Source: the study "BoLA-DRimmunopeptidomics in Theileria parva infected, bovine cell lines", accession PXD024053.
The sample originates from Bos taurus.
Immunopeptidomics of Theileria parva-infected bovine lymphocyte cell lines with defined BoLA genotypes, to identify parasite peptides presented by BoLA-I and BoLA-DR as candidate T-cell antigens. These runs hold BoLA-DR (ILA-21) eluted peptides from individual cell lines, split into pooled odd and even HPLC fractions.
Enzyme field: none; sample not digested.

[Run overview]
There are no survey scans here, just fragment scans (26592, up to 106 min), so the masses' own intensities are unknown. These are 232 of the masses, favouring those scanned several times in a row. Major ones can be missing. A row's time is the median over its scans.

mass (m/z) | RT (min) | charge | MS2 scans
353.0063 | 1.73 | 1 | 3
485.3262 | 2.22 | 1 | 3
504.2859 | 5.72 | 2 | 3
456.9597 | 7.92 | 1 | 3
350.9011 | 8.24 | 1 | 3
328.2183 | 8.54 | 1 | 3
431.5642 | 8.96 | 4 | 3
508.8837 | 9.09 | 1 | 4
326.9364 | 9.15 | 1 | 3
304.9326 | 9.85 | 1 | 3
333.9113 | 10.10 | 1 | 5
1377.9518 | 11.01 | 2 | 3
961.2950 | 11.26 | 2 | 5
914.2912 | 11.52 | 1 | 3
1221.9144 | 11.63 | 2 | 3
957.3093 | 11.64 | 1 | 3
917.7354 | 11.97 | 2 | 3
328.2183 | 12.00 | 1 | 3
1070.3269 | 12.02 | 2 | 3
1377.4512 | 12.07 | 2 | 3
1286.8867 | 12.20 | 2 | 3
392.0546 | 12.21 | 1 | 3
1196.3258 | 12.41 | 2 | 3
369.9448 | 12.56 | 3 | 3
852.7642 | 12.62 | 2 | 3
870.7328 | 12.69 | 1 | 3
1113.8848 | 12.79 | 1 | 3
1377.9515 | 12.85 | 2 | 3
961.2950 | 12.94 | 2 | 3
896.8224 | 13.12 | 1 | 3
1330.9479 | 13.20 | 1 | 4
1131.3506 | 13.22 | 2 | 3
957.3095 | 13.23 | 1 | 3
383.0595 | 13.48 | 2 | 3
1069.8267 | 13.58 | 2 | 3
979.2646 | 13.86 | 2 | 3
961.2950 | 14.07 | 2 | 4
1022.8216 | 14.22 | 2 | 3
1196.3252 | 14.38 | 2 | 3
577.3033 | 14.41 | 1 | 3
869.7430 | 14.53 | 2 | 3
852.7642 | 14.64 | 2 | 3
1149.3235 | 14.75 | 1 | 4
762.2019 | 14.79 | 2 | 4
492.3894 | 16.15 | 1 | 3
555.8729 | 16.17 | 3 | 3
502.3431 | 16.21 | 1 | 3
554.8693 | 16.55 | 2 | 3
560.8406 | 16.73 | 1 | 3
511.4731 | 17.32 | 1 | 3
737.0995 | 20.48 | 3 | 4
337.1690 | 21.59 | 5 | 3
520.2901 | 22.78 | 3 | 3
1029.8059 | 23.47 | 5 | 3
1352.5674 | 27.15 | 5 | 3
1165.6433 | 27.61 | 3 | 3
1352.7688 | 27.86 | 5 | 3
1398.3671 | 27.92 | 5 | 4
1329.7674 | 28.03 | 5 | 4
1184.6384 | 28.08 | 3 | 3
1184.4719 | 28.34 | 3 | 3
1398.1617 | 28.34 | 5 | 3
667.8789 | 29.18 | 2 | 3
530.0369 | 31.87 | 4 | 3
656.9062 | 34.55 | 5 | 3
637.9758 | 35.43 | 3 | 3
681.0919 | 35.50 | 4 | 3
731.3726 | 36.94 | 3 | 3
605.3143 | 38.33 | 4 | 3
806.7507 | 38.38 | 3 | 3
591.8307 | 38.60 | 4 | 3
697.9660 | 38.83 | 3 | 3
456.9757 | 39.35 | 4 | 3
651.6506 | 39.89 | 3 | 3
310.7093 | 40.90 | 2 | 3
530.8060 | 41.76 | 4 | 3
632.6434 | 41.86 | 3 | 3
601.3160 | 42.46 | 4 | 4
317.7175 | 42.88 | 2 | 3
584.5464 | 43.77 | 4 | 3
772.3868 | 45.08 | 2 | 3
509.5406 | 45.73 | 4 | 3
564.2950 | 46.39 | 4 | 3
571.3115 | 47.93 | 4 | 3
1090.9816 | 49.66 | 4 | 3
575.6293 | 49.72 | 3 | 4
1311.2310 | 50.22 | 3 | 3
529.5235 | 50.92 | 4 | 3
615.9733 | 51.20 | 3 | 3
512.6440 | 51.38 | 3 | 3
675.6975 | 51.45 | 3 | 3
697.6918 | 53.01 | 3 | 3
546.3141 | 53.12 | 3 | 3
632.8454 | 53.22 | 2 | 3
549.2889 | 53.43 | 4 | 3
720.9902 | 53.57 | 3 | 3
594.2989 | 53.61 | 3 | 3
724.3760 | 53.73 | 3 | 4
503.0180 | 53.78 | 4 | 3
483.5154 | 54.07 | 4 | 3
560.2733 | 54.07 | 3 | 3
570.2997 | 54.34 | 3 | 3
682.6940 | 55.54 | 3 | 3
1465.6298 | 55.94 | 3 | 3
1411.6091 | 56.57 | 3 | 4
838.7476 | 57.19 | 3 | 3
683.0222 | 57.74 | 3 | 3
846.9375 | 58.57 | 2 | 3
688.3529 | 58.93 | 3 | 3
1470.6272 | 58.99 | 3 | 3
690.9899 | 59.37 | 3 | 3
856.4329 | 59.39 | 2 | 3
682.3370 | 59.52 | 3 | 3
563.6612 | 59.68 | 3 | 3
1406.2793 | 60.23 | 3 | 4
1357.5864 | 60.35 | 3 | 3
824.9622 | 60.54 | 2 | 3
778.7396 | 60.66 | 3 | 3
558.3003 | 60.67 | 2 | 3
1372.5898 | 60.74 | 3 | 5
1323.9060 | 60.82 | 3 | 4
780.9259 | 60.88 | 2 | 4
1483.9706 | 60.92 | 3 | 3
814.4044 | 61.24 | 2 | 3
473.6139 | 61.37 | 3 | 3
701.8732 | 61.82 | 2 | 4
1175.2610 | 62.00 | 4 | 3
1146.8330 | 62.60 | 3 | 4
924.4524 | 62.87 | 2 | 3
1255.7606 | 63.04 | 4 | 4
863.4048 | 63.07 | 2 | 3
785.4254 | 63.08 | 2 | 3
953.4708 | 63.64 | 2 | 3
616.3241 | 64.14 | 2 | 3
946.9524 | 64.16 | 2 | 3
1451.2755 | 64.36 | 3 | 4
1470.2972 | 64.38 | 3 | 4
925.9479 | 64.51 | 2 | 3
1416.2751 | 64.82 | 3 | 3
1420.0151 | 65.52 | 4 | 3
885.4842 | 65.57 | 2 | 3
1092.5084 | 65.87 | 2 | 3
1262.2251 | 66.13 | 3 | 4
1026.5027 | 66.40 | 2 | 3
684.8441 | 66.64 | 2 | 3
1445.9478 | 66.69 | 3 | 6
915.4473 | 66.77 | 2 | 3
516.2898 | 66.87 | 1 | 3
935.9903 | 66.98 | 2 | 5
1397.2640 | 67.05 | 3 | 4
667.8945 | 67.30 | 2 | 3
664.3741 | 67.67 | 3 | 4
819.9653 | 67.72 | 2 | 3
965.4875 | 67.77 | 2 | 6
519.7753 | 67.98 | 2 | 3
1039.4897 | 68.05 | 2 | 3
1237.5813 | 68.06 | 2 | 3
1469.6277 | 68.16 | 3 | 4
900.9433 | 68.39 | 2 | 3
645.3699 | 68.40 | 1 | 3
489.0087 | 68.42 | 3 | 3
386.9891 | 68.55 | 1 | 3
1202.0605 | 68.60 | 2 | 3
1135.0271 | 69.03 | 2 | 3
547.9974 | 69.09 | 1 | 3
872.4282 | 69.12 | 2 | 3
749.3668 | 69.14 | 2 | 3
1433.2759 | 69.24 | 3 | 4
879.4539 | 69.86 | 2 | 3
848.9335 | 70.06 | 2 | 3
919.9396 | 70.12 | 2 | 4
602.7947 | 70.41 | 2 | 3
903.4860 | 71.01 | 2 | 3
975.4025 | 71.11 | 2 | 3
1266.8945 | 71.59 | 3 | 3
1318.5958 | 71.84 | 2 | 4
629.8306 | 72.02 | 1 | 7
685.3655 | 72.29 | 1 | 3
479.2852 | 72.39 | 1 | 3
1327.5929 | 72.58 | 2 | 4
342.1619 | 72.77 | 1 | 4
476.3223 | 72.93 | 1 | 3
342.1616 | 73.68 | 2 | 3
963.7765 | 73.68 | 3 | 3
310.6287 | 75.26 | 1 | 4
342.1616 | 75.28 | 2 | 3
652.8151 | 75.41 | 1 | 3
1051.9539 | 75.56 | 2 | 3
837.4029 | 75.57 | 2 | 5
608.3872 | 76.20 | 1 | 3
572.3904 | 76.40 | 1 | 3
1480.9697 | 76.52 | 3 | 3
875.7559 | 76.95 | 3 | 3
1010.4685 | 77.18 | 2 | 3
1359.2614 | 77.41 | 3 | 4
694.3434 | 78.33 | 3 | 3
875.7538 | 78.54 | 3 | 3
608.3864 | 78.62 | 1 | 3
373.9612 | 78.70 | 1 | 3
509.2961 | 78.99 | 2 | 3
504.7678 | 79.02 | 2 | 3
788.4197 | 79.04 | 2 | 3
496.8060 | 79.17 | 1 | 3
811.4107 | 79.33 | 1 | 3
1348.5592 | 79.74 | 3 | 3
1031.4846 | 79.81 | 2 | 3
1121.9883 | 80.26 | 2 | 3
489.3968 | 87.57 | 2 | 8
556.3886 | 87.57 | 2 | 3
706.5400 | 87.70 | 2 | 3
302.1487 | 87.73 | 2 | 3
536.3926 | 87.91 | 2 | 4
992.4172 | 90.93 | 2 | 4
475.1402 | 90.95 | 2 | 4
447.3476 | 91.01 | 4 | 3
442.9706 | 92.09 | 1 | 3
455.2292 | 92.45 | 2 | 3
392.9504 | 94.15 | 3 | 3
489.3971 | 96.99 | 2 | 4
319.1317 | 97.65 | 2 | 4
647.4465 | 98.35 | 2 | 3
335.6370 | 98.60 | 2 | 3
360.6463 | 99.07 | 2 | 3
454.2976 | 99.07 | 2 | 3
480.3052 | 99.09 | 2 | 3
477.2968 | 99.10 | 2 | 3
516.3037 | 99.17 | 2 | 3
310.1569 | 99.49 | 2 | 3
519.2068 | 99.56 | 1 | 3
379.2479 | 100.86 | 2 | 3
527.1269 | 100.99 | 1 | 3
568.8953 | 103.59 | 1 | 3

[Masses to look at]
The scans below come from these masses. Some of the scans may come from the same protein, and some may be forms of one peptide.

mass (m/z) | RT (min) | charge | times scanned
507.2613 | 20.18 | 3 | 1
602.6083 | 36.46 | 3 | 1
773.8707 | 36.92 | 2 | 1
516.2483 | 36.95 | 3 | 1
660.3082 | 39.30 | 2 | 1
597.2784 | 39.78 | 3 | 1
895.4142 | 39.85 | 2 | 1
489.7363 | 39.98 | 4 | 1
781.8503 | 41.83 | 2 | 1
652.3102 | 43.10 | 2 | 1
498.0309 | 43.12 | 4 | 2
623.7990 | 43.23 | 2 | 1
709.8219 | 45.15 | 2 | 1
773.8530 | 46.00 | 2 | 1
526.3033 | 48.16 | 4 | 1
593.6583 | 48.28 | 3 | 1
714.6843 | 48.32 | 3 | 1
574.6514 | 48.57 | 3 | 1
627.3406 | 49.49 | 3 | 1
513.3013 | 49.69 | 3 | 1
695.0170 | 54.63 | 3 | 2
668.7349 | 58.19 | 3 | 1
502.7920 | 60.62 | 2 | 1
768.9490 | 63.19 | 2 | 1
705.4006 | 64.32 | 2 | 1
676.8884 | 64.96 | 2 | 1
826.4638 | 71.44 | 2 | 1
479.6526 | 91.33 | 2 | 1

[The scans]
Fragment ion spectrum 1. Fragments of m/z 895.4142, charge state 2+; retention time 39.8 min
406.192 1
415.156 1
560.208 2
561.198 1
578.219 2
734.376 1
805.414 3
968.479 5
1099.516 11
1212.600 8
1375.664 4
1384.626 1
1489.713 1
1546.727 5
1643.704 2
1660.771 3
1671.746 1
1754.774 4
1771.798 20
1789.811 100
Peak identities:
| m/z | ion |
|---|---|
| 406.192 | y4 |
| 734.376 | y7 +RAT |
| 805.414 | y8 +A |
| 968.479 | y9 +Y |
| 1099.516 | y10 +M |
| 1212.600 | y11 +I |
| 1375.664 | y12 +Y |
| 1489.713 | y13 +N |
| 1546.727 | y14 +G |
| 1660.771 | y15 +N |
| 415.156 | b4 |
| 578.219 | b5 +Y |
| 1384.626 | b12 |
| 1643.704 | b15 +SGD |
| 560.208 | b5-H2O |
| 561.198 | b5-NH3 |
| 1789.811 | p |
Potential peptides: {"ENGNYIMYARATSGDK": "99%"}

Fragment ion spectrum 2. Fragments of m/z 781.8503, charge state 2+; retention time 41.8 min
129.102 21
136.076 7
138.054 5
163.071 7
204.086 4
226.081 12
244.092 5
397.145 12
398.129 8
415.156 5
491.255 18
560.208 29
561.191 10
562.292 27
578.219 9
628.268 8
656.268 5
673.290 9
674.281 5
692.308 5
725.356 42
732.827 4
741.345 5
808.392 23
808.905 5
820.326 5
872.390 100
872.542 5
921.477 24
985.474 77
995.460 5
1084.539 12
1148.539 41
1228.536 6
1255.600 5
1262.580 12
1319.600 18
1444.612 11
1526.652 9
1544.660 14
Relative to scan 1, this peptide measures about 227.13 Da lighter. Recurring here: scan 1's b4 and b5. Shifted by that mass: scan 1's y10 to 872.390 (y8 here), y11 to 985.474 (y9 here), y12 to 1148.539 (y10 here), y13 to 1262.580 (y11 here), y14 to 1319.600 (y12 here).
Peak identities:
| m/z | ion |
|---|---|
| 163.071 | y2 +SG |
| 491.255 | y5 +RAT |
| 562.292 | y6 +A |
| 725.356 | y7 +Y |
| 872.390 | y8 +M[Oxidation] |
| 985.474 | y9 +I |
| 1148.539 | y10 +Y |
| 1262.580 | y11 +N |
| 1319.600 | y12 +G |
| 244.092 | b2 +EN |
| 415.156 | b4 +GN |
| 578.219 | b5 +Y |
| 1228.536 | b10 |
| 808.392 | y8-CH4SO |
| 921.477 | y9-CH4SO |
| 1084.539 | y10-CH4SO |
| 1255.600 | y12-CH4SO |
| 226.081 | b2-H2O |
| 397.145 | b4-H2O |
| 398.129 | b4-NH3 |
| 560.208 | b5-H2O |
| 561.191 | b5-NH3 |
| 673.290 | b6-H2O |
| 674.281 | b6-NH3 |
| 820.326 | b7-H2O |
| 692.308 | b12-NH3^2+ |
| 136.076 | imm(Y) |
Potential peptides: {"ENGNYIM[Oxidation]YARATSG": "99%"}

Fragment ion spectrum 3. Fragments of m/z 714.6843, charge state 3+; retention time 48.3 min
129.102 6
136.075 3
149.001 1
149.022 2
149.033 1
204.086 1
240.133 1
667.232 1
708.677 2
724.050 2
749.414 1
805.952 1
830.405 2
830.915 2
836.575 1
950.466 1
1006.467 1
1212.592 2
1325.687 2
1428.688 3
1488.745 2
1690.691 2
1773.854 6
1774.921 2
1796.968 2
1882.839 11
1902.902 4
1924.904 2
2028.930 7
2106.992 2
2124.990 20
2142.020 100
Peak identities:
| m/z | ion |
|---|---|
| 1212.592 | y11 |
| 1325.687 | y12 +I |
| 1488.745 | y13 +Y |
| 830.405 | y15^2+ +GN |
| 1773.854 | y16 +N |
| 1902.902 | y17 +E |
| 240.133 | b2 +[Gln->pyro-Glu]-QK |
| 1882.839 | b17 |
| 708.677 | p-H2O^3+ |
| 2142.020 | p |
| 136.075 | imm(Y) |
Potential peptides: {"[Gln->pyro-Glu]-QKENGNYIMYARATSGDKL": "90%"}

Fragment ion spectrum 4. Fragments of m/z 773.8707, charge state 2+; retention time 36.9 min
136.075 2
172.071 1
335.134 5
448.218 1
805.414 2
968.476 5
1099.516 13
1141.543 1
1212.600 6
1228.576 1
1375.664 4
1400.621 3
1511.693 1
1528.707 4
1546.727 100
Relative to scan 1, the neutral mass is about 243.09 Da lighter. The peaks in common include scan 1's y8, y9, y10, y11 and y12. Moved by the same mass: that scan's b4 to 172.071 (b2 here), b5 to 335.134 (b3 here), b12 to 1141.543 (b10 here), b15 to 1400.621 (b13 here).
Peak identities:
| m/z | ion |
|---|---|
| 805.414 | y8 |
| 968.476 | y9 +Y |
| 1099.516 | y10 +M |
| 1212.600 | y11 +I |
| 1375.664 | y12 +Y |
| 172.071 | b2 +GN |
| 335.134 | b3 +Y |
| 448.218 | b4 +I |
| 1141.543 | b10 |
| 1228.576 | b11 +S |
| 1400.621 | b13 +GD |
| 1546.727 | p |
| 136.075 | imm(Y) |
Potential peptides: {"GNYIMYARATSGDK": "99%"}

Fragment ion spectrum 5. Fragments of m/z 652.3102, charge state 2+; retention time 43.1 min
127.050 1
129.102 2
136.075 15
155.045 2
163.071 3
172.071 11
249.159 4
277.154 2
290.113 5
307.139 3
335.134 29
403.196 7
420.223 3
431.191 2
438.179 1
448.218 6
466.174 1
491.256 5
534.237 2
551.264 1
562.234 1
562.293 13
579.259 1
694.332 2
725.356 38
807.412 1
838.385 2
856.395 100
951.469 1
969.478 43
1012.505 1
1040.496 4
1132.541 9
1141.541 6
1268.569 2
Compared with scan 4, this peptide measures about 243.12 Da lighter. Recurring here: scan 4's b2, b3, b4 and b10. Shifted by that mass: that scan's y8 to 562.293 (y6 here), y9 to 725.356 (y7 here), y10 to 856.395 (y8 here), y12 to 1132.541 (y10 here).
Peak identities:
| m/z | ion |
|---|---|
| 163.071 | y2 +SG |
| 491.256 | y5 +RAT |
| 562.293 | y6 +A |
| 725.356 | y7 +Y |
| 856.395 | y8 +M |
| 1132.541 | y10 +YI |
| 172.071 | b2 +GN |
| 335.134 | b3 +Y |
| 448.218 | b4 +I |
| 579.259 | b5 +M |
| 1040.496 | b9 |
| 1141.541 | b10 +T |
| 838.385 | y8-H2O |
| 155.045 | b2-NH3 |
| 431.191 | b4-NH3 |
| 562.234 | b5-NH3 |
| 307.139 | a3 |
| 420.223 | a4 |
| 551.264 | a5 |
| 1012.505 | a9 |
| 249.159 | YI-CO internal |
| 277.154 | YI internal |
| 136.075 | imm(Y) |
Potential peptides: {"GNYIMYARATSG": "99%"}

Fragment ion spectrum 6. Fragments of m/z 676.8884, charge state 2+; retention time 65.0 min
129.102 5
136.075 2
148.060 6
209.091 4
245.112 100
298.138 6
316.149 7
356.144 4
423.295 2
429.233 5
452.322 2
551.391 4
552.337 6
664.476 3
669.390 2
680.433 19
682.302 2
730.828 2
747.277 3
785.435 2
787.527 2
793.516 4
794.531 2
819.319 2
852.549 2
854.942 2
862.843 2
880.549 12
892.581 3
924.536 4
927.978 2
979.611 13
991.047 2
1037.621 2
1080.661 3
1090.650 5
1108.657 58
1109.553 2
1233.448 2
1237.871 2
Peak identities:
| m/z | ion |
|---|---|
| 148.060 | y1 +E |
| 245.112 | y2 +P |
| 924.536 | y8 |
| 1037.621 | y9 +I |
| 316.149 | b3 +DTV |
| 429.233 | b4 +I |
| 880.549 | b8 |
| 979.611 | b9 +V |
| 1108.657 | b10 +E |
| 356.144 | y3-H2O |
| 298.138 | b3-H2O |
| 1090.650 | b10-H2O |
| 852.549 | a8 |
| 1080.661 | a10 |
| 423.295 | PLLV internal |
| 452.322 | IKPL internal |
| 552.337 | PLLVE internal |
Potential peptides: {"DTVIKPLLVEPE": "99%"}

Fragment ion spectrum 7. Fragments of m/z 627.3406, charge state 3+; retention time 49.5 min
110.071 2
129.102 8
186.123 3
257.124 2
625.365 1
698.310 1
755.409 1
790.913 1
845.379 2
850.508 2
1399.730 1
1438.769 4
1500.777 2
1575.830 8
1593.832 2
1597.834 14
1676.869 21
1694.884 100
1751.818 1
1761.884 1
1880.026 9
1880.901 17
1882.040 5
Peak identities:
| m/z | ion |
|---|---|
| 257.124 | y2 +HT |
| 625.365 | y6 |
| 850.508 | y8 +PK |
| 1399.730 | y12 |
| 1500.777 | y13 +T |
| 1597.834 | y14 +P |
| 1694.884 | y15 +P |
| 186.123 | b2 +GK |
| 790.913 | y14-NH3^2+ |
| 1676.869 | y15-H2O |
| 698.310 | PPTWSE internal |
| 110.071 | imm(H) |
Potential peptides: {"GKPPTWSEFPKGVIVHT": "90%"}

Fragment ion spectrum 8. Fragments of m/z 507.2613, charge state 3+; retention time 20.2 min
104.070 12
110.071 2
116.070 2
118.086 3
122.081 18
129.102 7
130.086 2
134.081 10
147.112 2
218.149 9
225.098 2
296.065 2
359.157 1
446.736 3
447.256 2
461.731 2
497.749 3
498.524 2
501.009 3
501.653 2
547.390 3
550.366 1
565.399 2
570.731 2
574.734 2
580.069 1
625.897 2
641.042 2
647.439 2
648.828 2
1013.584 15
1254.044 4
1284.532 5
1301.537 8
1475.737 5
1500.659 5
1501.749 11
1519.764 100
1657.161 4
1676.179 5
Peak identities: -
Potential peptides: unknown

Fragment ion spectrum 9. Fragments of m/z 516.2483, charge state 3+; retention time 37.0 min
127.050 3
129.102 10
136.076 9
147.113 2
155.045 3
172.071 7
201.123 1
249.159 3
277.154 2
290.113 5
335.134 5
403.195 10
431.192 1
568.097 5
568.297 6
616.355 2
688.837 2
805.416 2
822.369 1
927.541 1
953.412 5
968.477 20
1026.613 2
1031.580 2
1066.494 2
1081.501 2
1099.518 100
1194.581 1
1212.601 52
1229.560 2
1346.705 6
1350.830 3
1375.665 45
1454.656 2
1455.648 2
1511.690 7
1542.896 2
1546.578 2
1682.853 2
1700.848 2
The same neutral mass as scan 4, at another charge and at about the same time. The peaks in common include that scan's b2, b3, y8, y9, y10, y11 and y12.
Peak identities:
| m/z | ion |
|---|---|
| 147.113 | y1 +K |
| 805.416 | y8 |
| 968.477 | y9 +Y |
| 1099.518 | y10 +M |
| 1212.601 | y11 +I |
| 1375.665 | y12 +Y |
| 172.071 | b2 +GN |
| 335.134 | b3 +Y |
| 129.102 | y1-H2O |
| 1081.501 | y10-H2O |
| 1194.581 | y11-H2O |
| 155.045 | b2-NH3 |
| 431.192 | b4-NH3 |
| 249.159 | YI-CO internal |
| 277.154 | YI internal |
| 136.076 | imm(Y) |
Potential peptides: {"GNYIMYARATSGDK": "90%"}

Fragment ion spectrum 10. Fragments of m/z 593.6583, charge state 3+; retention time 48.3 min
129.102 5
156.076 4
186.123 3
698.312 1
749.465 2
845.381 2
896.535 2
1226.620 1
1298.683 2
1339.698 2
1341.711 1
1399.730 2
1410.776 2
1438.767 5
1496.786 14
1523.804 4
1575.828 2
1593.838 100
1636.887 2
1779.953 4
Relative to scan 7, this peptide measures about 101.05 Da lighter. Recurring here: that scan's b2. Shifted by that mass: that scan's y2 to 156.076 (y1 here), y8 to 749.465 (y7 here), y12 to 1298.683 (y11 here), y13 to 1399.730 (y12 here), y14 to 1496.786 (y13 here).
Peak identities:
| m/z | ion |
|---|---|
| 156.076 | y1 +H |
| 749.465 | y7 |
| 896.535 | y8 +F |
| 1298.683 | y11 +WSE |
| 1399.730 | y12 +T |
| 1496.786 | y13 +P |
| 1593.838 | y14 +P |
| 186.123 | b2 +GK |
| 1575.828 | y14-H2O |
| 698.312 | PPTWSE internal |
Potential peptides: {"GKPPTWSEFPKGVIVH": "90%"}

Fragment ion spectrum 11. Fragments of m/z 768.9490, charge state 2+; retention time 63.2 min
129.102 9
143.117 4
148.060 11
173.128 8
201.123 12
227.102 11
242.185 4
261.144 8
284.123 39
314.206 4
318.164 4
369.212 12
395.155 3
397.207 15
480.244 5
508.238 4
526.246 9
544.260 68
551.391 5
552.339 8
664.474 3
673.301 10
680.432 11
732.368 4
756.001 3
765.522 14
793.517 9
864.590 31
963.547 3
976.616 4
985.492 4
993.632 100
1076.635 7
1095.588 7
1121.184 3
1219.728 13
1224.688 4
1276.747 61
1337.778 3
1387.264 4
Peak identities:
| m/z | ion |
|---|---|
| 148.060 | y1 +E |
| 261.144 | y2 +I |
| 318.164 | y3 +G |
| 544.260 | y5 +PE |
| 673.301 | y6 +E |
| 1095.588 | y10 |
| 201.123 | b2 +TV |
| 314.206 | b3 +I |
| 765.522 | b7 |
| 864.590 | b8 +V |
| 993.632 | b9 +E |
| 1219.728 | b11 +PE |
| 1276.747 | b12 +G |
| 526.246 | y5-H2O |
| 173.128 | a2 |
| 227.102 | EP internal |
| 242.185 | IK internal |
| 284.123 | PEG internal |
| 397.207 | PEGI internal |
| 552.339 | PLLVE internal |
Potential peptides: {"TVIKPLLVEPEGIE": "99%"}

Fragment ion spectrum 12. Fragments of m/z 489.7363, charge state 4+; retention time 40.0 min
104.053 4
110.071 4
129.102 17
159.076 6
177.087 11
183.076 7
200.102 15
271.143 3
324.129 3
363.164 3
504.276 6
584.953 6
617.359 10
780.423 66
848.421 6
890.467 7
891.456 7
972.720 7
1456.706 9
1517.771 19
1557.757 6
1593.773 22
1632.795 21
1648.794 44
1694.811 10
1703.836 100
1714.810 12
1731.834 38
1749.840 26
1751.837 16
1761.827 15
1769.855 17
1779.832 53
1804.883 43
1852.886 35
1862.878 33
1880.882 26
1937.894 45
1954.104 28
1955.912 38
Peak identities:
| m/z | ion |
|---|---|
| 177.087 | y2 +TG |
| 1632.795 | y13 |
| 1769.855 | y14 +H |
| 324.129 | b3 +ADH |
| 1648.794 | b13 |
| 1779.832 | b14 +M |
| 1880.882 | b15 +T |
| 1751.837 | y14-H2O |
| 1761.827 | b14-H2O |
| 1862.878 | b15-H2O |
| 159.076 | a2 |
| 1852.886 | a15 |
| 1955.912 | p |
| 104.053 | imm(M) |
| 110.071 | imm(H) |
Potential peptides: {"ADHSVFERMRKYQMTG": "75%"}

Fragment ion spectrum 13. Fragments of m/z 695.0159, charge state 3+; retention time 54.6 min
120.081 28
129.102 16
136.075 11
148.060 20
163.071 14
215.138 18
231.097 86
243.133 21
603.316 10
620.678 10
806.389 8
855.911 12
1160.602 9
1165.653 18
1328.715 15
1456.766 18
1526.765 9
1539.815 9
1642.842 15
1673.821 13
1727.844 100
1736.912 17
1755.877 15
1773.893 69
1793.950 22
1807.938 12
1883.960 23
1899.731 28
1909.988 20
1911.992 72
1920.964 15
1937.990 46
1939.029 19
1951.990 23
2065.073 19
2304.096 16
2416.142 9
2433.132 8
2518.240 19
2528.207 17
Peak identities:
| m/z | ion |
|---|---|
| 163.071 | y2 +SG |
| 1165.653 | b11 |
| 1328.715 | b12 +Y |
| 1456.766 | b13 +Q |
| 1773.893 | b16 +TTD |
| 1920.964 | b17 +F |
| 1539.815 | b14-H2O |
| 1755.877 | b16-H2O |
| 120.081 | imm(F) |
| 136.075 | imm(Y) |
Potential peptides: {"ISSHVKAIDTIYQTTDFSG": "90%"}
Apparently also in the isolation window: NSFDSKFVYQQRGLGPIE (3+), giving y1 148.060, y10 1160.602, b15 1727.844, y16 1883.960, b17 1937.990

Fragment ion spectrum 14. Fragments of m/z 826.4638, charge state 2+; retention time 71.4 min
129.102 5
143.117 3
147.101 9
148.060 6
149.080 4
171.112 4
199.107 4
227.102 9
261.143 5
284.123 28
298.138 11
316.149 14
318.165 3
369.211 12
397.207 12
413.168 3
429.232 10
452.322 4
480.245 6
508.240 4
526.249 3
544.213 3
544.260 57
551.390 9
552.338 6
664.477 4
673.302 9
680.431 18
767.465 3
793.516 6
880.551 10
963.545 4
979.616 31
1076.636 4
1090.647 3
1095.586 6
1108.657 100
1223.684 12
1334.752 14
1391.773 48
Compared with scan 11, this peptide measures about 115.03 Da heavier. The peaks in common include scan 11's y1, y2, y3, y5, y6 and y10. Moved by the same mass: scan 11's b2 to 316.149 (b3 here), b3 to 429.232 (b4 here), b7 to 880.551 (b8 here), b8 to 979.616 (b9 here), b9 to 1108.657 (b10 here).
Peak identities:
| m/z | ion |
|---|---|
| 148.060 | y1 +E |
| 261.143 | y2 +I |
| 318.165 | y3 +G |
| 544.260 | y5 +PE |
| 673.302 | y6 +E |
| 1095.586 | y10 |
| 1223.684 | y11 +K |
| 316.149 | b3 +DTV |
| 429.232 | b4 +I |
| 767.465 | b7 +KPL |
| 880.551 | b8 +L |
| 979.616 | b9 +V |
| 1108.657 | b10 +E |
| 1334.752 | b12 +PE |
| 1391.773 | b13 +G |
| 526.249 | y5-H2O |
| 298.138 | b3-H2O |
| 1090.647 | b10-H2O |
| 143.117 | GI-CO internal |
| 171.112 | GI internal |
| 199.107 | EP-CO internal |
| 227.102 | EP internal |
| 284.123 | PEG internal |
| 397.207 | PEGI internal |
| 413.168 | EPEG internal |
| 452.322 | IKPL internal |
| 552.338 | PLLVE internal |
Potential peptides: {"DTVIKPLLVEPEGIE": "99%"}

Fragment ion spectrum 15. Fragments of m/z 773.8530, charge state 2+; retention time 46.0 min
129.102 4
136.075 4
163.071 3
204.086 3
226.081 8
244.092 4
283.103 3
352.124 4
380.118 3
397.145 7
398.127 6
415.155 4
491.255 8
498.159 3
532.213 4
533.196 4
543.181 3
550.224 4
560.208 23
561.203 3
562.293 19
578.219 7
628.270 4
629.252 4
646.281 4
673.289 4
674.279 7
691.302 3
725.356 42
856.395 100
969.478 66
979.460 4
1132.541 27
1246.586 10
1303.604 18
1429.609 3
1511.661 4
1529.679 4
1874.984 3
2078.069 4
Relative to scan 2, this peptide measures about 15.99 Da lighter. Recurring here: scan 2's b2, b4, b5, y2, y5, y6 and y7. Shifted by that mass: scan 2's y8 to 856.395, y9 to 969.478, y10 to 1132.541, y11 to 1246.586, y12 to 1303.604.
Peak identities:
| m/z | ion |
|---|---|
| 163.071 | y2 +SG |
| 491.255 | y5 +RAT |
| 562.293 | y6 +A |
| 725.356 | y7 +Y |
| 856.395 | y8 +M |
| 969.478 | y9 +I |
| 1132.541 | y10 +Y |
| 1246.586 | y11 +N |
| 1303.604 | y12 +G |
| 244.092 | b2 +EN |
| 415.155 | b4 +GN |
| 578.219 | b5 +Y |
| 691.302 | b6 +I |
| 226.081 | b2-H2O |
| 283.103 | b3-H2O |
| 397.145 | b4-H2O |
| 398.127 | b4-NH3 |
| 560.208 | b5-H2O |
| 673.289 | b6-H2O |
| 674.279 | b6-NH3 |
| 550.224 | a5 |
| 136.075 | imm(Y) |
Potential peptides: {"ENGNYIMYARATSG": "99%"}

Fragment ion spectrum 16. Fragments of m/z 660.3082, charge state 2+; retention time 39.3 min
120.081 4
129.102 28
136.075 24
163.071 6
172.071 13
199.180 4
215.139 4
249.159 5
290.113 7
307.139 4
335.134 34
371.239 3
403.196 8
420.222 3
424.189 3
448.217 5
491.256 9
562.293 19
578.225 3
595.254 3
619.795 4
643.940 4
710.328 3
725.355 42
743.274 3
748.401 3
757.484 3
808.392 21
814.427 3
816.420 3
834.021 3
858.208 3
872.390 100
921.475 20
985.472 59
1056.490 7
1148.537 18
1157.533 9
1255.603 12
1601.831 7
Compared with scan 5, the neutral mass is about 16.00 Da heavier. Shared peaks include that scan's b2, b3, b4, y2, y5, y6 and y7. Shifted by that mass: scan 5's b5 to 595.254, b9 to 1056.490, b10 to 1157.533, y8 to 872.390, y10 to 1148.537.
Peak identities:
| m/z | ion |
|---|---|
| 163.071 | y2 +SG |
| 491.256 | y5 +RAT |
| 562.293 | y6 +A |
| 725.355 | y7 +Y |
| 872.390 | y8 +M[Oxidation] |
| 1148.537 | y10 +YI |
| 172.071 | b2 +GN |
| 335.134 | b3 +Y |
| 448.217 | b4 +I |
| 595.254 | b5 +M[Oxidation] |
| 1056.490 | b9 |
| 1157.533 | b10 +T |
| 808.392 | y8-CH4SO |
| 921.475 | y9-CH4SO |
| 578.225 | b5-NH3 |
| 307.139 | a3 |
| 420.222 | a4 |
| 424.189 | YIM[Oxidation] internal |
| 136.075 | imm(Y) |
Potential peptides: {"GNYIM[Oxidation]YARATSG": "99%"}

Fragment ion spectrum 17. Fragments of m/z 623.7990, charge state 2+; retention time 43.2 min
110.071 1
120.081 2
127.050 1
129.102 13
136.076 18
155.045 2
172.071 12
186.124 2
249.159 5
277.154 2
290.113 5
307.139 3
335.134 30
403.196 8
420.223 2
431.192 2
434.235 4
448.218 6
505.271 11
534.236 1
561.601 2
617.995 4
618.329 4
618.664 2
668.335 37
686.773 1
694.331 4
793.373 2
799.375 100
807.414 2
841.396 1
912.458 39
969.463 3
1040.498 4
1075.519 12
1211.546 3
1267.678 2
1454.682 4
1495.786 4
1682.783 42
Against scan 5, this peptide measures about 57.02 Da lighter. Shared peaks include that scan's b2, b3, b4 and b9. Moved by the same mass: scan 5's y5 to 434.235 (y4 here), y6 to 505.271 (y5 here), y7 to 668.335 (y6 here), y8 to 799.375 (y7 here), y10 to 1075.519 (y9 here).
Peak identities:
| m/z | ion |
|---|---|
| 434.235 | y4 |
| 505.271 | y5 +A |
| 668.335 | y6 +Y |
| 799.375 | y7 +M |
| 912.458 | y8 +I |
| 1075.519 | y9 +Y |
| 172.071 | b2 +GN |
| 335.134 | b3 +Y |
| 448.218 | b4 +I |
| 969.463 | b8 |
| 1040.498 | b9 +A |
| 155.045 | b2-NH3 |
| 431.192 | b4-NH3 |
| 307.139 | a3 |
| 420.223 | a4 |
| 249.159 | YI-CO internal |
| 277.154 | YI internal |
| 136.076 | imm(Y) |
Potential peptides: {"GNYIMYARATS": "99%"}

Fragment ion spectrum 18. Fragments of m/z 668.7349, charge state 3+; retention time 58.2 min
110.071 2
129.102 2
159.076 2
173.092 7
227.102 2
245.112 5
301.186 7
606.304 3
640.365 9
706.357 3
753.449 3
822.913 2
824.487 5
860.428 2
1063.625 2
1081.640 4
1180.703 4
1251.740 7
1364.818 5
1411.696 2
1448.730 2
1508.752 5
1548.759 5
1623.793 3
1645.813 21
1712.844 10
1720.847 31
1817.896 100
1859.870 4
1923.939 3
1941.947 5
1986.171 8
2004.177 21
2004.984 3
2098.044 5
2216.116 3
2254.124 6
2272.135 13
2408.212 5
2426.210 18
Peak identities:
| m/z | ion |
|---|---|
| 301.186 | y3 +PGK |
| 640.365 | y6 +PEI |
| 753.449 | y7 +L |
| 824.487 | y8 +A |
| 1081.640 | b9 |
| 1180.703 | b10 +V |
| 1251.740 | b11 +A |
| 1364.818 | b12 +L |
| 129.102 | y1-H2O |
| 1063.625 | b9-H2O |
| 173.092 | a2 |
| 2004.177 | p |
Potential peptides: {"EAKRLLLQEVALPEIPGK": "90%"}

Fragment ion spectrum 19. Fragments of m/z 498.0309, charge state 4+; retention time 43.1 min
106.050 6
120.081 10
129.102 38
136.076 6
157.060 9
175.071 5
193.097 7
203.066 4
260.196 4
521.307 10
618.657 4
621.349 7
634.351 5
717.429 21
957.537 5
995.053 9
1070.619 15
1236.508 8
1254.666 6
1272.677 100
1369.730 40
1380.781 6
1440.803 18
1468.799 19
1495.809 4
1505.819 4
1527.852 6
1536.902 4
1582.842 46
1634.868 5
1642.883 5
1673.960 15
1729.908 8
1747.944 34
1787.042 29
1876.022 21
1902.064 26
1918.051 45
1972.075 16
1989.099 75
Peak identities:
| m/z | ion |
|---|---|
| 260.196 | y2 +KL |
| 521.307 | y4 +NF |
| 717.429 | y6 +PV |
| 1536.902 | y13 |
| 1673.960 | y14 +H |
| 1787.042 | y15 +L |
| 1902.064 | y16 +D |
| 203.066 | b2 +SD |
| 1272.677 | b11 |
| 1369.730 | b12 +P |
| 1468.799 | b13 +V |
| 1582.842 | b14 +N |
| 1729.908 | b15 +F |
| 1254.666 | b11-H2O |
| 175.071 | a2 |
| 1440.803 | a13 |
| 995.053 | p^2+ |
| 1989.099 | p |
| 120.081 | imm(F) |
Potential peptides: {"SDLHAHKLRVDPVNFKL": "99%"}

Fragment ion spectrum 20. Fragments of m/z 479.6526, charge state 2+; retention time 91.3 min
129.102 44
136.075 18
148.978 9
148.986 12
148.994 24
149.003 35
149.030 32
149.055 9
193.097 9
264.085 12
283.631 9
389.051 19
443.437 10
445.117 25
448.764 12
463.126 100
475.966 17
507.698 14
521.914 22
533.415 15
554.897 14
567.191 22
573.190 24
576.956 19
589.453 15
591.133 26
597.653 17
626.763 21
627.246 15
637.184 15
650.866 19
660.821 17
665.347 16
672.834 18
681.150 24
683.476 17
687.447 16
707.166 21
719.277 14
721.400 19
Peak identities: -
Potential peptides: unknown

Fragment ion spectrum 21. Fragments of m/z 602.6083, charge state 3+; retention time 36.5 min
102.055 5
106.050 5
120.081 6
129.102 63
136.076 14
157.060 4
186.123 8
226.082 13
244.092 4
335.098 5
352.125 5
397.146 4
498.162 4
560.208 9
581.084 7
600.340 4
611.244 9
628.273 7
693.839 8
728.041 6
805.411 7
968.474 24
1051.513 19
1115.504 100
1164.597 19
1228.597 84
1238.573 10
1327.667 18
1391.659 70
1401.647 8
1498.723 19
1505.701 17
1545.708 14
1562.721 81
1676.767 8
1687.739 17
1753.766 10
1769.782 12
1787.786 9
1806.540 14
Against scan 1, this peptide measures about 15.99 Da heavier. The peaks in common include scan 1's y8 and y9. Moved by the same mass: that scan's y10 to 1115.504, y11 to 1228.597, y12 to 1391.659, y13 to 1505.701, y14 to 1562.721.
Peak identities:
| m/z | ion |
|---|---|
| 805.411 | y8 |
| 968.474 | y9 +Y |
| 1115.504 | y10 +M[Oxidation] |
| 1228.597 | y11 +I |
| 1391.659 | y12 +Y |
| 1505.701 | y13 +N |
| 1562.721 | y14 +G |
| 1676.767 | y15 +N |
| 244.092 | b2 +EN |
| 129.102 | y1-H2O |
| 1051.513 | y10-CH4SO |
| 1164.597 | y11-CH4SO |
| 1327.667 | y12-CH4SO |
| 1498.723 | y14-CH4SO |
| 1545.708 | y14-NH3 |
| 226.082 | b2-H2O |
| 397.146 | b4-H2O |
| 560.208 | b5-H2O |
| 102.055 | a1 |
| 136.076 | imm(Y) |
Potential peptides: {"ENGNYIM[Oxidation]YARATSGDK": "99%"}

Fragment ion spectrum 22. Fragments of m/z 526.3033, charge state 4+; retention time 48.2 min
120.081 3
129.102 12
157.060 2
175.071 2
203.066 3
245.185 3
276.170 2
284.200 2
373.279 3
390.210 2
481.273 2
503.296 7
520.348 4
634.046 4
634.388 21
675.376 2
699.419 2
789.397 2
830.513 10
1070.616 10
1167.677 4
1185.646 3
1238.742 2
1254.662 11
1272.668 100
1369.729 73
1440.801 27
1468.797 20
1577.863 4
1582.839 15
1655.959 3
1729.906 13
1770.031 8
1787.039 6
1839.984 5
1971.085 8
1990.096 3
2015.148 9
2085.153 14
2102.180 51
Relative to scan 19, the neutral mass is about 113.09 Da heavier. Shared peaks include that scan's b2, b11, b12, b13, b14 and b15. Moved by the same mass: that scan's y2 to 373.279 (y3 here), y4 to 634.388 (y5 here), y6 to 830.513 (y7 here), y14 to 1787.039 (y15 here), y16 to 2015.148 (y17 here).
Peak identities:
| m/z | ion |
|---|---|
| 245.185 | y2 +LL |
| 373.279 | y3 +K |
| 520.348 | y4 +F |
| 634.388 | y5 +N |
| 830.513 | y7 +PV |
| 1787.039 | y15 |
| 634.046 | y16^3+ +L |
| 2015.148 | y17 +D |
| 203.066 | b2 +SD |
| 789.397 | b7 |
| 1272.668 | b11 |
| 1369.729 | b12 +P |
| 1468.797 | b13 +V |
| 1582.839 | b14 +N |
| 1729.906 | b15 +F |
| 1971.085 | b17 +KL |
| 1254.662 | b11-H2O |
| 1839.984 | b16-H2O |
| 175.071 | a2 |
| 1440.801 | a13 |
| 2102.180 | p |
| 276.170 | FK internal |
| 390.210 | NFK internal |
| 503.296 | NFKL internal |
| 699.419 | PVNFKL internal |
| 120.081 | imm(F) |
Potential peptides: {"SDLHAHKLRVDPVNFKLL": "99%"}

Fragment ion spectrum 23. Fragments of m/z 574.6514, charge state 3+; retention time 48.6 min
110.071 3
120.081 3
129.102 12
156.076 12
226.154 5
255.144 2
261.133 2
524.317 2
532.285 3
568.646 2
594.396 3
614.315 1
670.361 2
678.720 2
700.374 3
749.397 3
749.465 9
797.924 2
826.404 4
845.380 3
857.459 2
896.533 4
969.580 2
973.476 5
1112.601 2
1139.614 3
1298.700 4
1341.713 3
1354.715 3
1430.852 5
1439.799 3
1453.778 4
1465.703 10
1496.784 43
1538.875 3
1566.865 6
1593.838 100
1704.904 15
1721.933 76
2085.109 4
Against scan 10, this peptide measures about 57.02 Da lighter. Recurring here: scan 10's y1, y7, y8, y13 and y14.
Peak identities:
| m/z | ion |
|---|---|
| 156.076 | y1 +H |
| 255.144 | y2 +V |
| 524.317 | y5 +GVI |
| 749.465 | y7 +PK |
| 896.533 | y8 +F |
| 1112.601 | y10 +SE |
| 700.374 | y12^2+ +TW |
| 1496.784 | y13 +P |
| 1593.838 | y14 +P |
| 226.154 | b2 +KP |
| 826.404 | b7 |
| 973.476 | b8 +F |
| 1354.715 | b12 |
| 1566.865 | b14 +IV |
| 1538.875 | a14 |
| 568.646 | p-H2O^3+ |
| 1721.933 | p |
| 594.396 | PKGVIV internal |
| 110.071 | imm(H) |
| 120.081 | imm(F) |
Potential peptides: {"KPPTWSEFPKGVIVH": "99%"}

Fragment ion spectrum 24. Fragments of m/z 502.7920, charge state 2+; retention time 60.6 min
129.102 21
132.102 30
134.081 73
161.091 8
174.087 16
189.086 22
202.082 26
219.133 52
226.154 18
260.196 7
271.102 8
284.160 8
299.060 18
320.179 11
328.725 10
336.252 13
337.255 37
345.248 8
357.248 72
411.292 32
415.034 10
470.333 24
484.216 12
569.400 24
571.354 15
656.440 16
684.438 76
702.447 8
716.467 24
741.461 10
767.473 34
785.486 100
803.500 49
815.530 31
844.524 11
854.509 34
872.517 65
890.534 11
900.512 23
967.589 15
Peak identities:
| m/z | ion |
|---|---|
| 132.102 | y1 +L |
| 260.196 | y2 +K |
| 357.248 | y3 +P |
| 470.333 | y4 +L |
| 569.400 | y5 +V |
| 716.467 | y6 +F |
| 803.500 | y7 +S |
| 890.534 | y8 +S |
| 202.082 | b2 +NS |
| 785.486 | y7-H2O |
| 872.517 | y8-H2O |
| 271.102 | b3-H2O |
| 174.087 | a2 |
| 226.154 | PK internal |
Potential peptides: {"NSSFVLPKL": "99%"}

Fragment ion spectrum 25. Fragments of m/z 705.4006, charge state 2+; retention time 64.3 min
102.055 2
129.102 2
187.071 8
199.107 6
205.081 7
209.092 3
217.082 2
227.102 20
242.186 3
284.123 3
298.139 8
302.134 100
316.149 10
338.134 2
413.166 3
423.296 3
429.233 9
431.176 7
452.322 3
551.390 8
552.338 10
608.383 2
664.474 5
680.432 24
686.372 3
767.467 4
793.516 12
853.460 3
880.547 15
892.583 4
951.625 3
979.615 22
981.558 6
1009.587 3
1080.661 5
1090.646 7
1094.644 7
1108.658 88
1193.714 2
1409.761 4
Against scan 6, this peptide measures about 57.02 Da heavier. The peaks in common include that scan's b3, b4, b8, b9 and b10. Shifted by that mass: scan 6's y1 to 205.081 (y2 here), y2 to 302.134 (y3 here), y8 to 981.558 (y9 here), y9 to 1094.644 (y10 here).
Peak identities:
| m/z | ion |
|---|---|
| 205.081 | y2 +EG |
| 302.134 | y3 +P |
| 431.176 | y4 +E |
| 853.460 | y8 |
| 981.558 | y9 +K |
| 1094.644 | y10 +I |
| 1193.714 | y11 +V |
| 217.082 | b2 +DT |
| 316.149 | b3 +V |
| 429.233 | b4 +I |
| 767.467 | b7 +KPL |
| 880.547 | b8 +L |
| 979.615 | b9 +V |
| 1108.658 | b10 +E |
| 187.071 | y2-H2O |
| 284.123 | y3-H2O |
| 413.166 | y4-H2O |
| 298.139 | b3-H2O |
| 1090.646 | b10-H2O |
| 951.625 | a9 |
| 1080.661 | a10 |
| 199.107 | EP-CO internal |
| 209.092 | EP-H2O internal |
| 227.102 | EP internal |
| 242.186 | IK internal |
| 423.296 | PLLV internal |
| 452.322 | IKPL internal |
| 552.338 | PLLVE internal |
| 102.055 | imm(E) |
Potential peptides: {"DTVIKPLLVEPEG": "99%"}

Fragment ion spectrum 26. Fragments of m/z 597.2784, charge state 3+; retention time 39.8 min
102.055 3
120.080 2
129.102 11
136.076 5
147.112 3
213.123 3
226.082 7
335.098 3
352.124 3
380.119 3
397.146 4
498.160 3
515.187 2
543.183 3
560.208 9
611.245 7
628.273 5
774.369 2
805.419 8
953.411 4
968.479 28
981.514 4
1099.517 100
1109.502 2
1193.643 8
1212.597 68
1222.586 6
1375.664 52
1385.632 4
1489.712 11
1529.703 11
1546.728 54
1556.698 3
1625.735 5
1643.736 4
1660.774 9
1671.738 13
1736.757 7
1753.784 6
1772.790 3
The same neutral mass as scan 1, in a different charge state and at about the same time. Recurring here: that scan's y8, y9, y10, y11, y12, y13, y14 and y15.
Peak identities:
| m/z | ion |
|---|---|
| 147.112 | y1 +K |
| 805.419 | y8 |
| 968.479 | y9 +Y |
| 1099.517 | y10 +M |
| 1212.597 | y11 +I |
| 1375.664 | y12 +Y |
| 1489.712 | y13 +N |
| 1546.728 | y14 +G |
| 1660.774 | y15 +N |
| 129.102 | y1-H2O |
| 1529.703 | y14-NH3 |
| 226.082 | b2-H2O |
| 397.146 | b4-H2O |
| 560.208 | b5-H2O |
| 102.055 | a1 |
| 136.076 | imm(Y) |
Potential peptides: {"ENGNYIMYARATSGDK": "99%"}

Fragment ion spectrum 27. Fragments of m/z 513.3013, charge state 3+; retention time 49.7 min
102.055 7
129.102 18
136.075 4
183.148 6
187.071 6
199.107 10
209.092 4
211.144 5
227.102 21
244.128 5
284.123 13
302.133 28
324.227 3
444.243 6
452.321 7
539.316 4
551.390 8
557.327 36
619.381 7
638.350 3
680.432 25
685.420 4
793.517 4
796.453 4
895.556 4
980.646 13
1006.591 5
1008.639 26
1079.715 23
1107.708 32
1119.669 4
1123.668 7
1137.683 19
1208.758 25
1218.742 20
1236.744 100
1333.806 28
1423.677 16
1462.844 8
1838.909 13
Against scan 25, this peptide measures about 128.10 Da heavier. The peaks in common include that scan's y3. Shifted by that mass: scan 25's b3 to 444.243 (b4 here), b4 to 557.327 (b5 here), b7 to 895.556 (b8 here), b8 to 1008.639 (b9 here), b9 to 1107.708 (b10 here).
Peak identities:
| m/z | ion |
|---|---|
| 302.133 | y3 +PEG |
| 244.128 | b2 +KD |
| 444.243 | b4 +TV |
| 557.327 | b5 +I |
| 685.420 | b6 +K |
| 895.556 | b8 +PL |
| 1008.639 | b9 +L |
| 1107.708 | b10 +V |
| 1236.744 | b11 +E |
| 1333.806 | b12 +P |
| 1462.844 | b13 +E |
| 187.071 | y2-H2O |
| 284.123 | y3-H2O |
| 227.102 | b2-NH3 |
| 539.316 | b5-H2O |
| 1218.742 | b11-H2O |
| 980.646 | a9 |
| 1079.715 | a10 |
| 1208.758 | a11 |
| 183.148 | PL-CO internal |
| 211.144 | PL internal |
| 324.227 | PLL internal |
| 452.321 | IKPL internal |
| 102.055 | imm(E) |
Potential peptides: {"KDTVIKPLLVEPEG": "99%"}

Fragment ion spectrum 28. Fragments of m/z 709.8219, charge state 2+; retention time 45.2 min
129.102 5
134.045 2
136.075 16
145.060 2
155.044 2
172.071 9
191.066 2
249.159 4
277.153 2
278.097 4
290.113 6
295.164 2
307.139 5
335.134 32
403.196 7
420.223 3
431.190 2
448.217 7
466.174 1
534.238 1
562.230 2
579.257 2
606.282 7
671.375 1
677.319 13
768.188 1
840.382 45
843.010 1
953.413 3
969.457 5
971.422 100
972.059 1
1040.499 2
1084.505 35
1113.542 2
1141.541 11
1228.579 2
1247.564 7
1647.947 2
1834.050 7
Relative to scan 5, the neutral mass is about 115.02 Da heavier. The peaks in common include scan 5's b2, b3, b4, b5, b9 and b10. Moved by the same mass: that scan's y2 to 278.097 (y3 here), y5 to 606.282 (y6 here), y6 to 677.319 (y7 here), y7 to 840.382 (y8 here), y8 to 971.422 (y9 here).
Peak identities:
| m/z | ion |
|---|---|
| 134.045 | y1 +D |
| 191.066 | y2 +G |
| 278.097 | y3 +S |
| 606.282 | y6 +RAT |
| 677.319 | y7 +A |
| 840.382 | y8 +Y |
| 971.422 | y9 +M |
| 1084.505 | y10 +I |
| 1247.564 | y11 +Y |
| 172.071 | b2 +GN |
| 335.134 | b3 +Y |
| 448.217 | b4 +I |
| 579.257 | b5 +M |
| 969.457 | b8 +YAR |
| 1040.499 | b9 +A |
| 1141.541 | b10 +T |
| 1228.579 | b11 +S |
| 953.413 | y9-H2O |
| 534.238 | y10-NH3^2+ |
| 155.044 | b2-NH3 |
| 431.190 | b4-NH3 |
| 562.230 | b5-NH3 |
| 307.139 | a3 |
| 420.223 | a4 |
| 1113.542 | a10 |
| 145.060 | SG internal |
| 249.159 | YI-CO internal |
| 277.153 | YI internal |
| 136.075 | imm(Y) |
Potential peptides: {"GNYIMYARATSGD": "99%"}

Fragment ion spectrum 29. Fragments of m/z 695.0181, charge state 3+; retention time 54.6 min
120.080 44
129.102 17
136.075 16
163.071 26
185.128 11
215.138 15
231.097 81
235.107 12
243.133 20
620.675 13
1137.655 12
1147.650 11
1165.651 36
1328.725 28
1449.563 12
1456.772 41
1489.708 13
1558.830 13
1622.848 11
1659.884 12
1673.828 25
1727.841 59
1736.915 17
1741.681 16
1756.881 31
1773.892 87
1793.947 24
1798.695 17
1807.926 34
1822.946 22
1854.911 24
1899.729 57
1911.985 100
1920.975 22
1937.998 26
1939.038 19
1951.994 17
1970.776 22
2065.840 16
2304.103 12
The same precursor as scan 13 and at about the same time. Recurring here: that scan's b11, b12, b13, b16, b17 and y2.
Peak identities:
| m/z | ion |
|---|---|
| 163.071 | y2 +SG |
| 1165.651 | b11 |
| 1328.725 | b12 +Y |
| 1456.772 | b13 +Q |
| 1773.892 | b16 +TTD |
| 1920.975 | b17 +F |
| 1147.650 | b11-H2O |
| 1756.881 | b16-NH3 |
| 1137.655 | a11 |
| 120.080 | imm(F) |
| 136.075 | imm(Y) |
Potential peptides: {"ISSHVKAIDTIYQTTDFSG": "90%"}

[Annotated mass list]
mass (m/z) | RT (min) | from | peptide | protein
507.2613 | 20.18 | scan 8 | no label | -
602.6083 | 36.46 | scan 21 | ENGNYIM[Oxidation]YARATSGDK | ADAM10
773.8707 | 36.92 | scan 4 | GNYIMYARATSGDK | ADAM10
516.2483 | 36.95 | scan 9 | GNYIMYARATSGDK | ADAM10
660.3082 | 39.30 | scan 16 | GNYIM[Oxidation]YARATSG | ADAM10
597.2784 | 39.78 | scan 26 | ENGNYIMYARATSGDK | ADAM10
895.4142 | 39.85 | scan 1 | ENGNYIMYARATSGDK | ADAM10
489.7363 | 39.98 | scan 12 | ADHSVFERMRKYQMTG (uncertain) | ADAM10, if the peptide is right
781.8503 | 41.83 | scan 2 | ENGNYIM[Oxidation]YARATSG | ADAM10
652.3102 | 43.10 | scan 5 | GNYIMYARATSG | ADAM10
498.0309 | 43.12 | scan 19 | SDLHAHKLRVDPVNFKL | HBA (or a close relative)
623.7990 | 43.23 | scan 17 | GNYIMYARATS | ADAM10
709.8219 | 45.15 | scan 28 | GNYIMYARATSGD | ADAM10
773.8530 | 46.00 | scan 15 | ENGNYIMYARATSG | ADAM10
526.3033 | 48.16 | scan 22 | SDLHAHKLRVDPVNFKLL | HBA (or a close relative)
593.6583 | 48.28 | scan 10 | GKPPTWSEFPKGVIVH | ACSL3
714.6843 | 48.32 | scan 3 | [Gln->pyro-Glu]-QKENGNYIMYARATSGDKL | ADAM10
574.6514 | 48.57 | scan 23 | KPPTWSEFPKGVIVH | ACSL3
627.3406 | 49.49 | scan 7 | GKPPTWSEFPKGVIVHT | ACSL3
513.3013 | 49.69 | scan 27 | KDTVIKPLLVEPEG | Pregnancy zone protein (F1MJK3)
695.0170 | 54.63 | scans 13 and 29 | ISSHVKAIDTIYQTTDFSG | ADAM10
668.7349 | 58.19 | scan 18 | EAKRLLLQEVALPEIPGK | Pregnancy zone protein (F1MJK3)
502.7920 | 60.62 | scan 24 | NSSFVLPKL | RIN2
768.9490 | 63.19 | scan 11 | TVIKPLLVEPEGIE | Pregnancy zone protein (F1MJK3)
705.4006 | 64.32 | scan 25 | DTVIKPLLVEPEG | Pregnancy zone protein (F1MJK3)
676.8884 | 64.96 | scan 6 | DTVIKPLLVEPE | Pregnancy zone protein (F1MJK3)
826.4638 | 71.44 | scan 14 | DTVIKPLLVEPEGIE | Pregnancy zone protein (F1MJK3)
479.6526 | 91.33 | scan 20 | no label | -

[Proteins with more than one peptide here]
- Scans 1, 2, 3, 4, 5, 9, 13, 15, 16, 17, 21, 26, 28 and 29: 8 peptides of Disintegrin and metalloproteinase domain-containing protein 10 (ADAM10, Q10741). These scans cover residues 246-264 and 409-427 of its 748 residues. Scan 12 may belong here too.
- Scans 6, 11, 14, 18, 25 and 27: 6 peptides of Pregnancy zone protein (LOC506828, F1MJK3). These scans cover residues 911-926 and 1308-1325 of its 1491 residues.
- Scans 7, 10 and 23: 3 peptides of long-chain-fatty-acid--CoA ligase (ACSL3, F1MEX9). These scans cover residues 239-255 of its 720 residues.
- Scans 19 and 22: 2 peptides of Hemoglobin subunit alpha (HBA, P01966). These scans cover residues 85-102 of its 142 residues.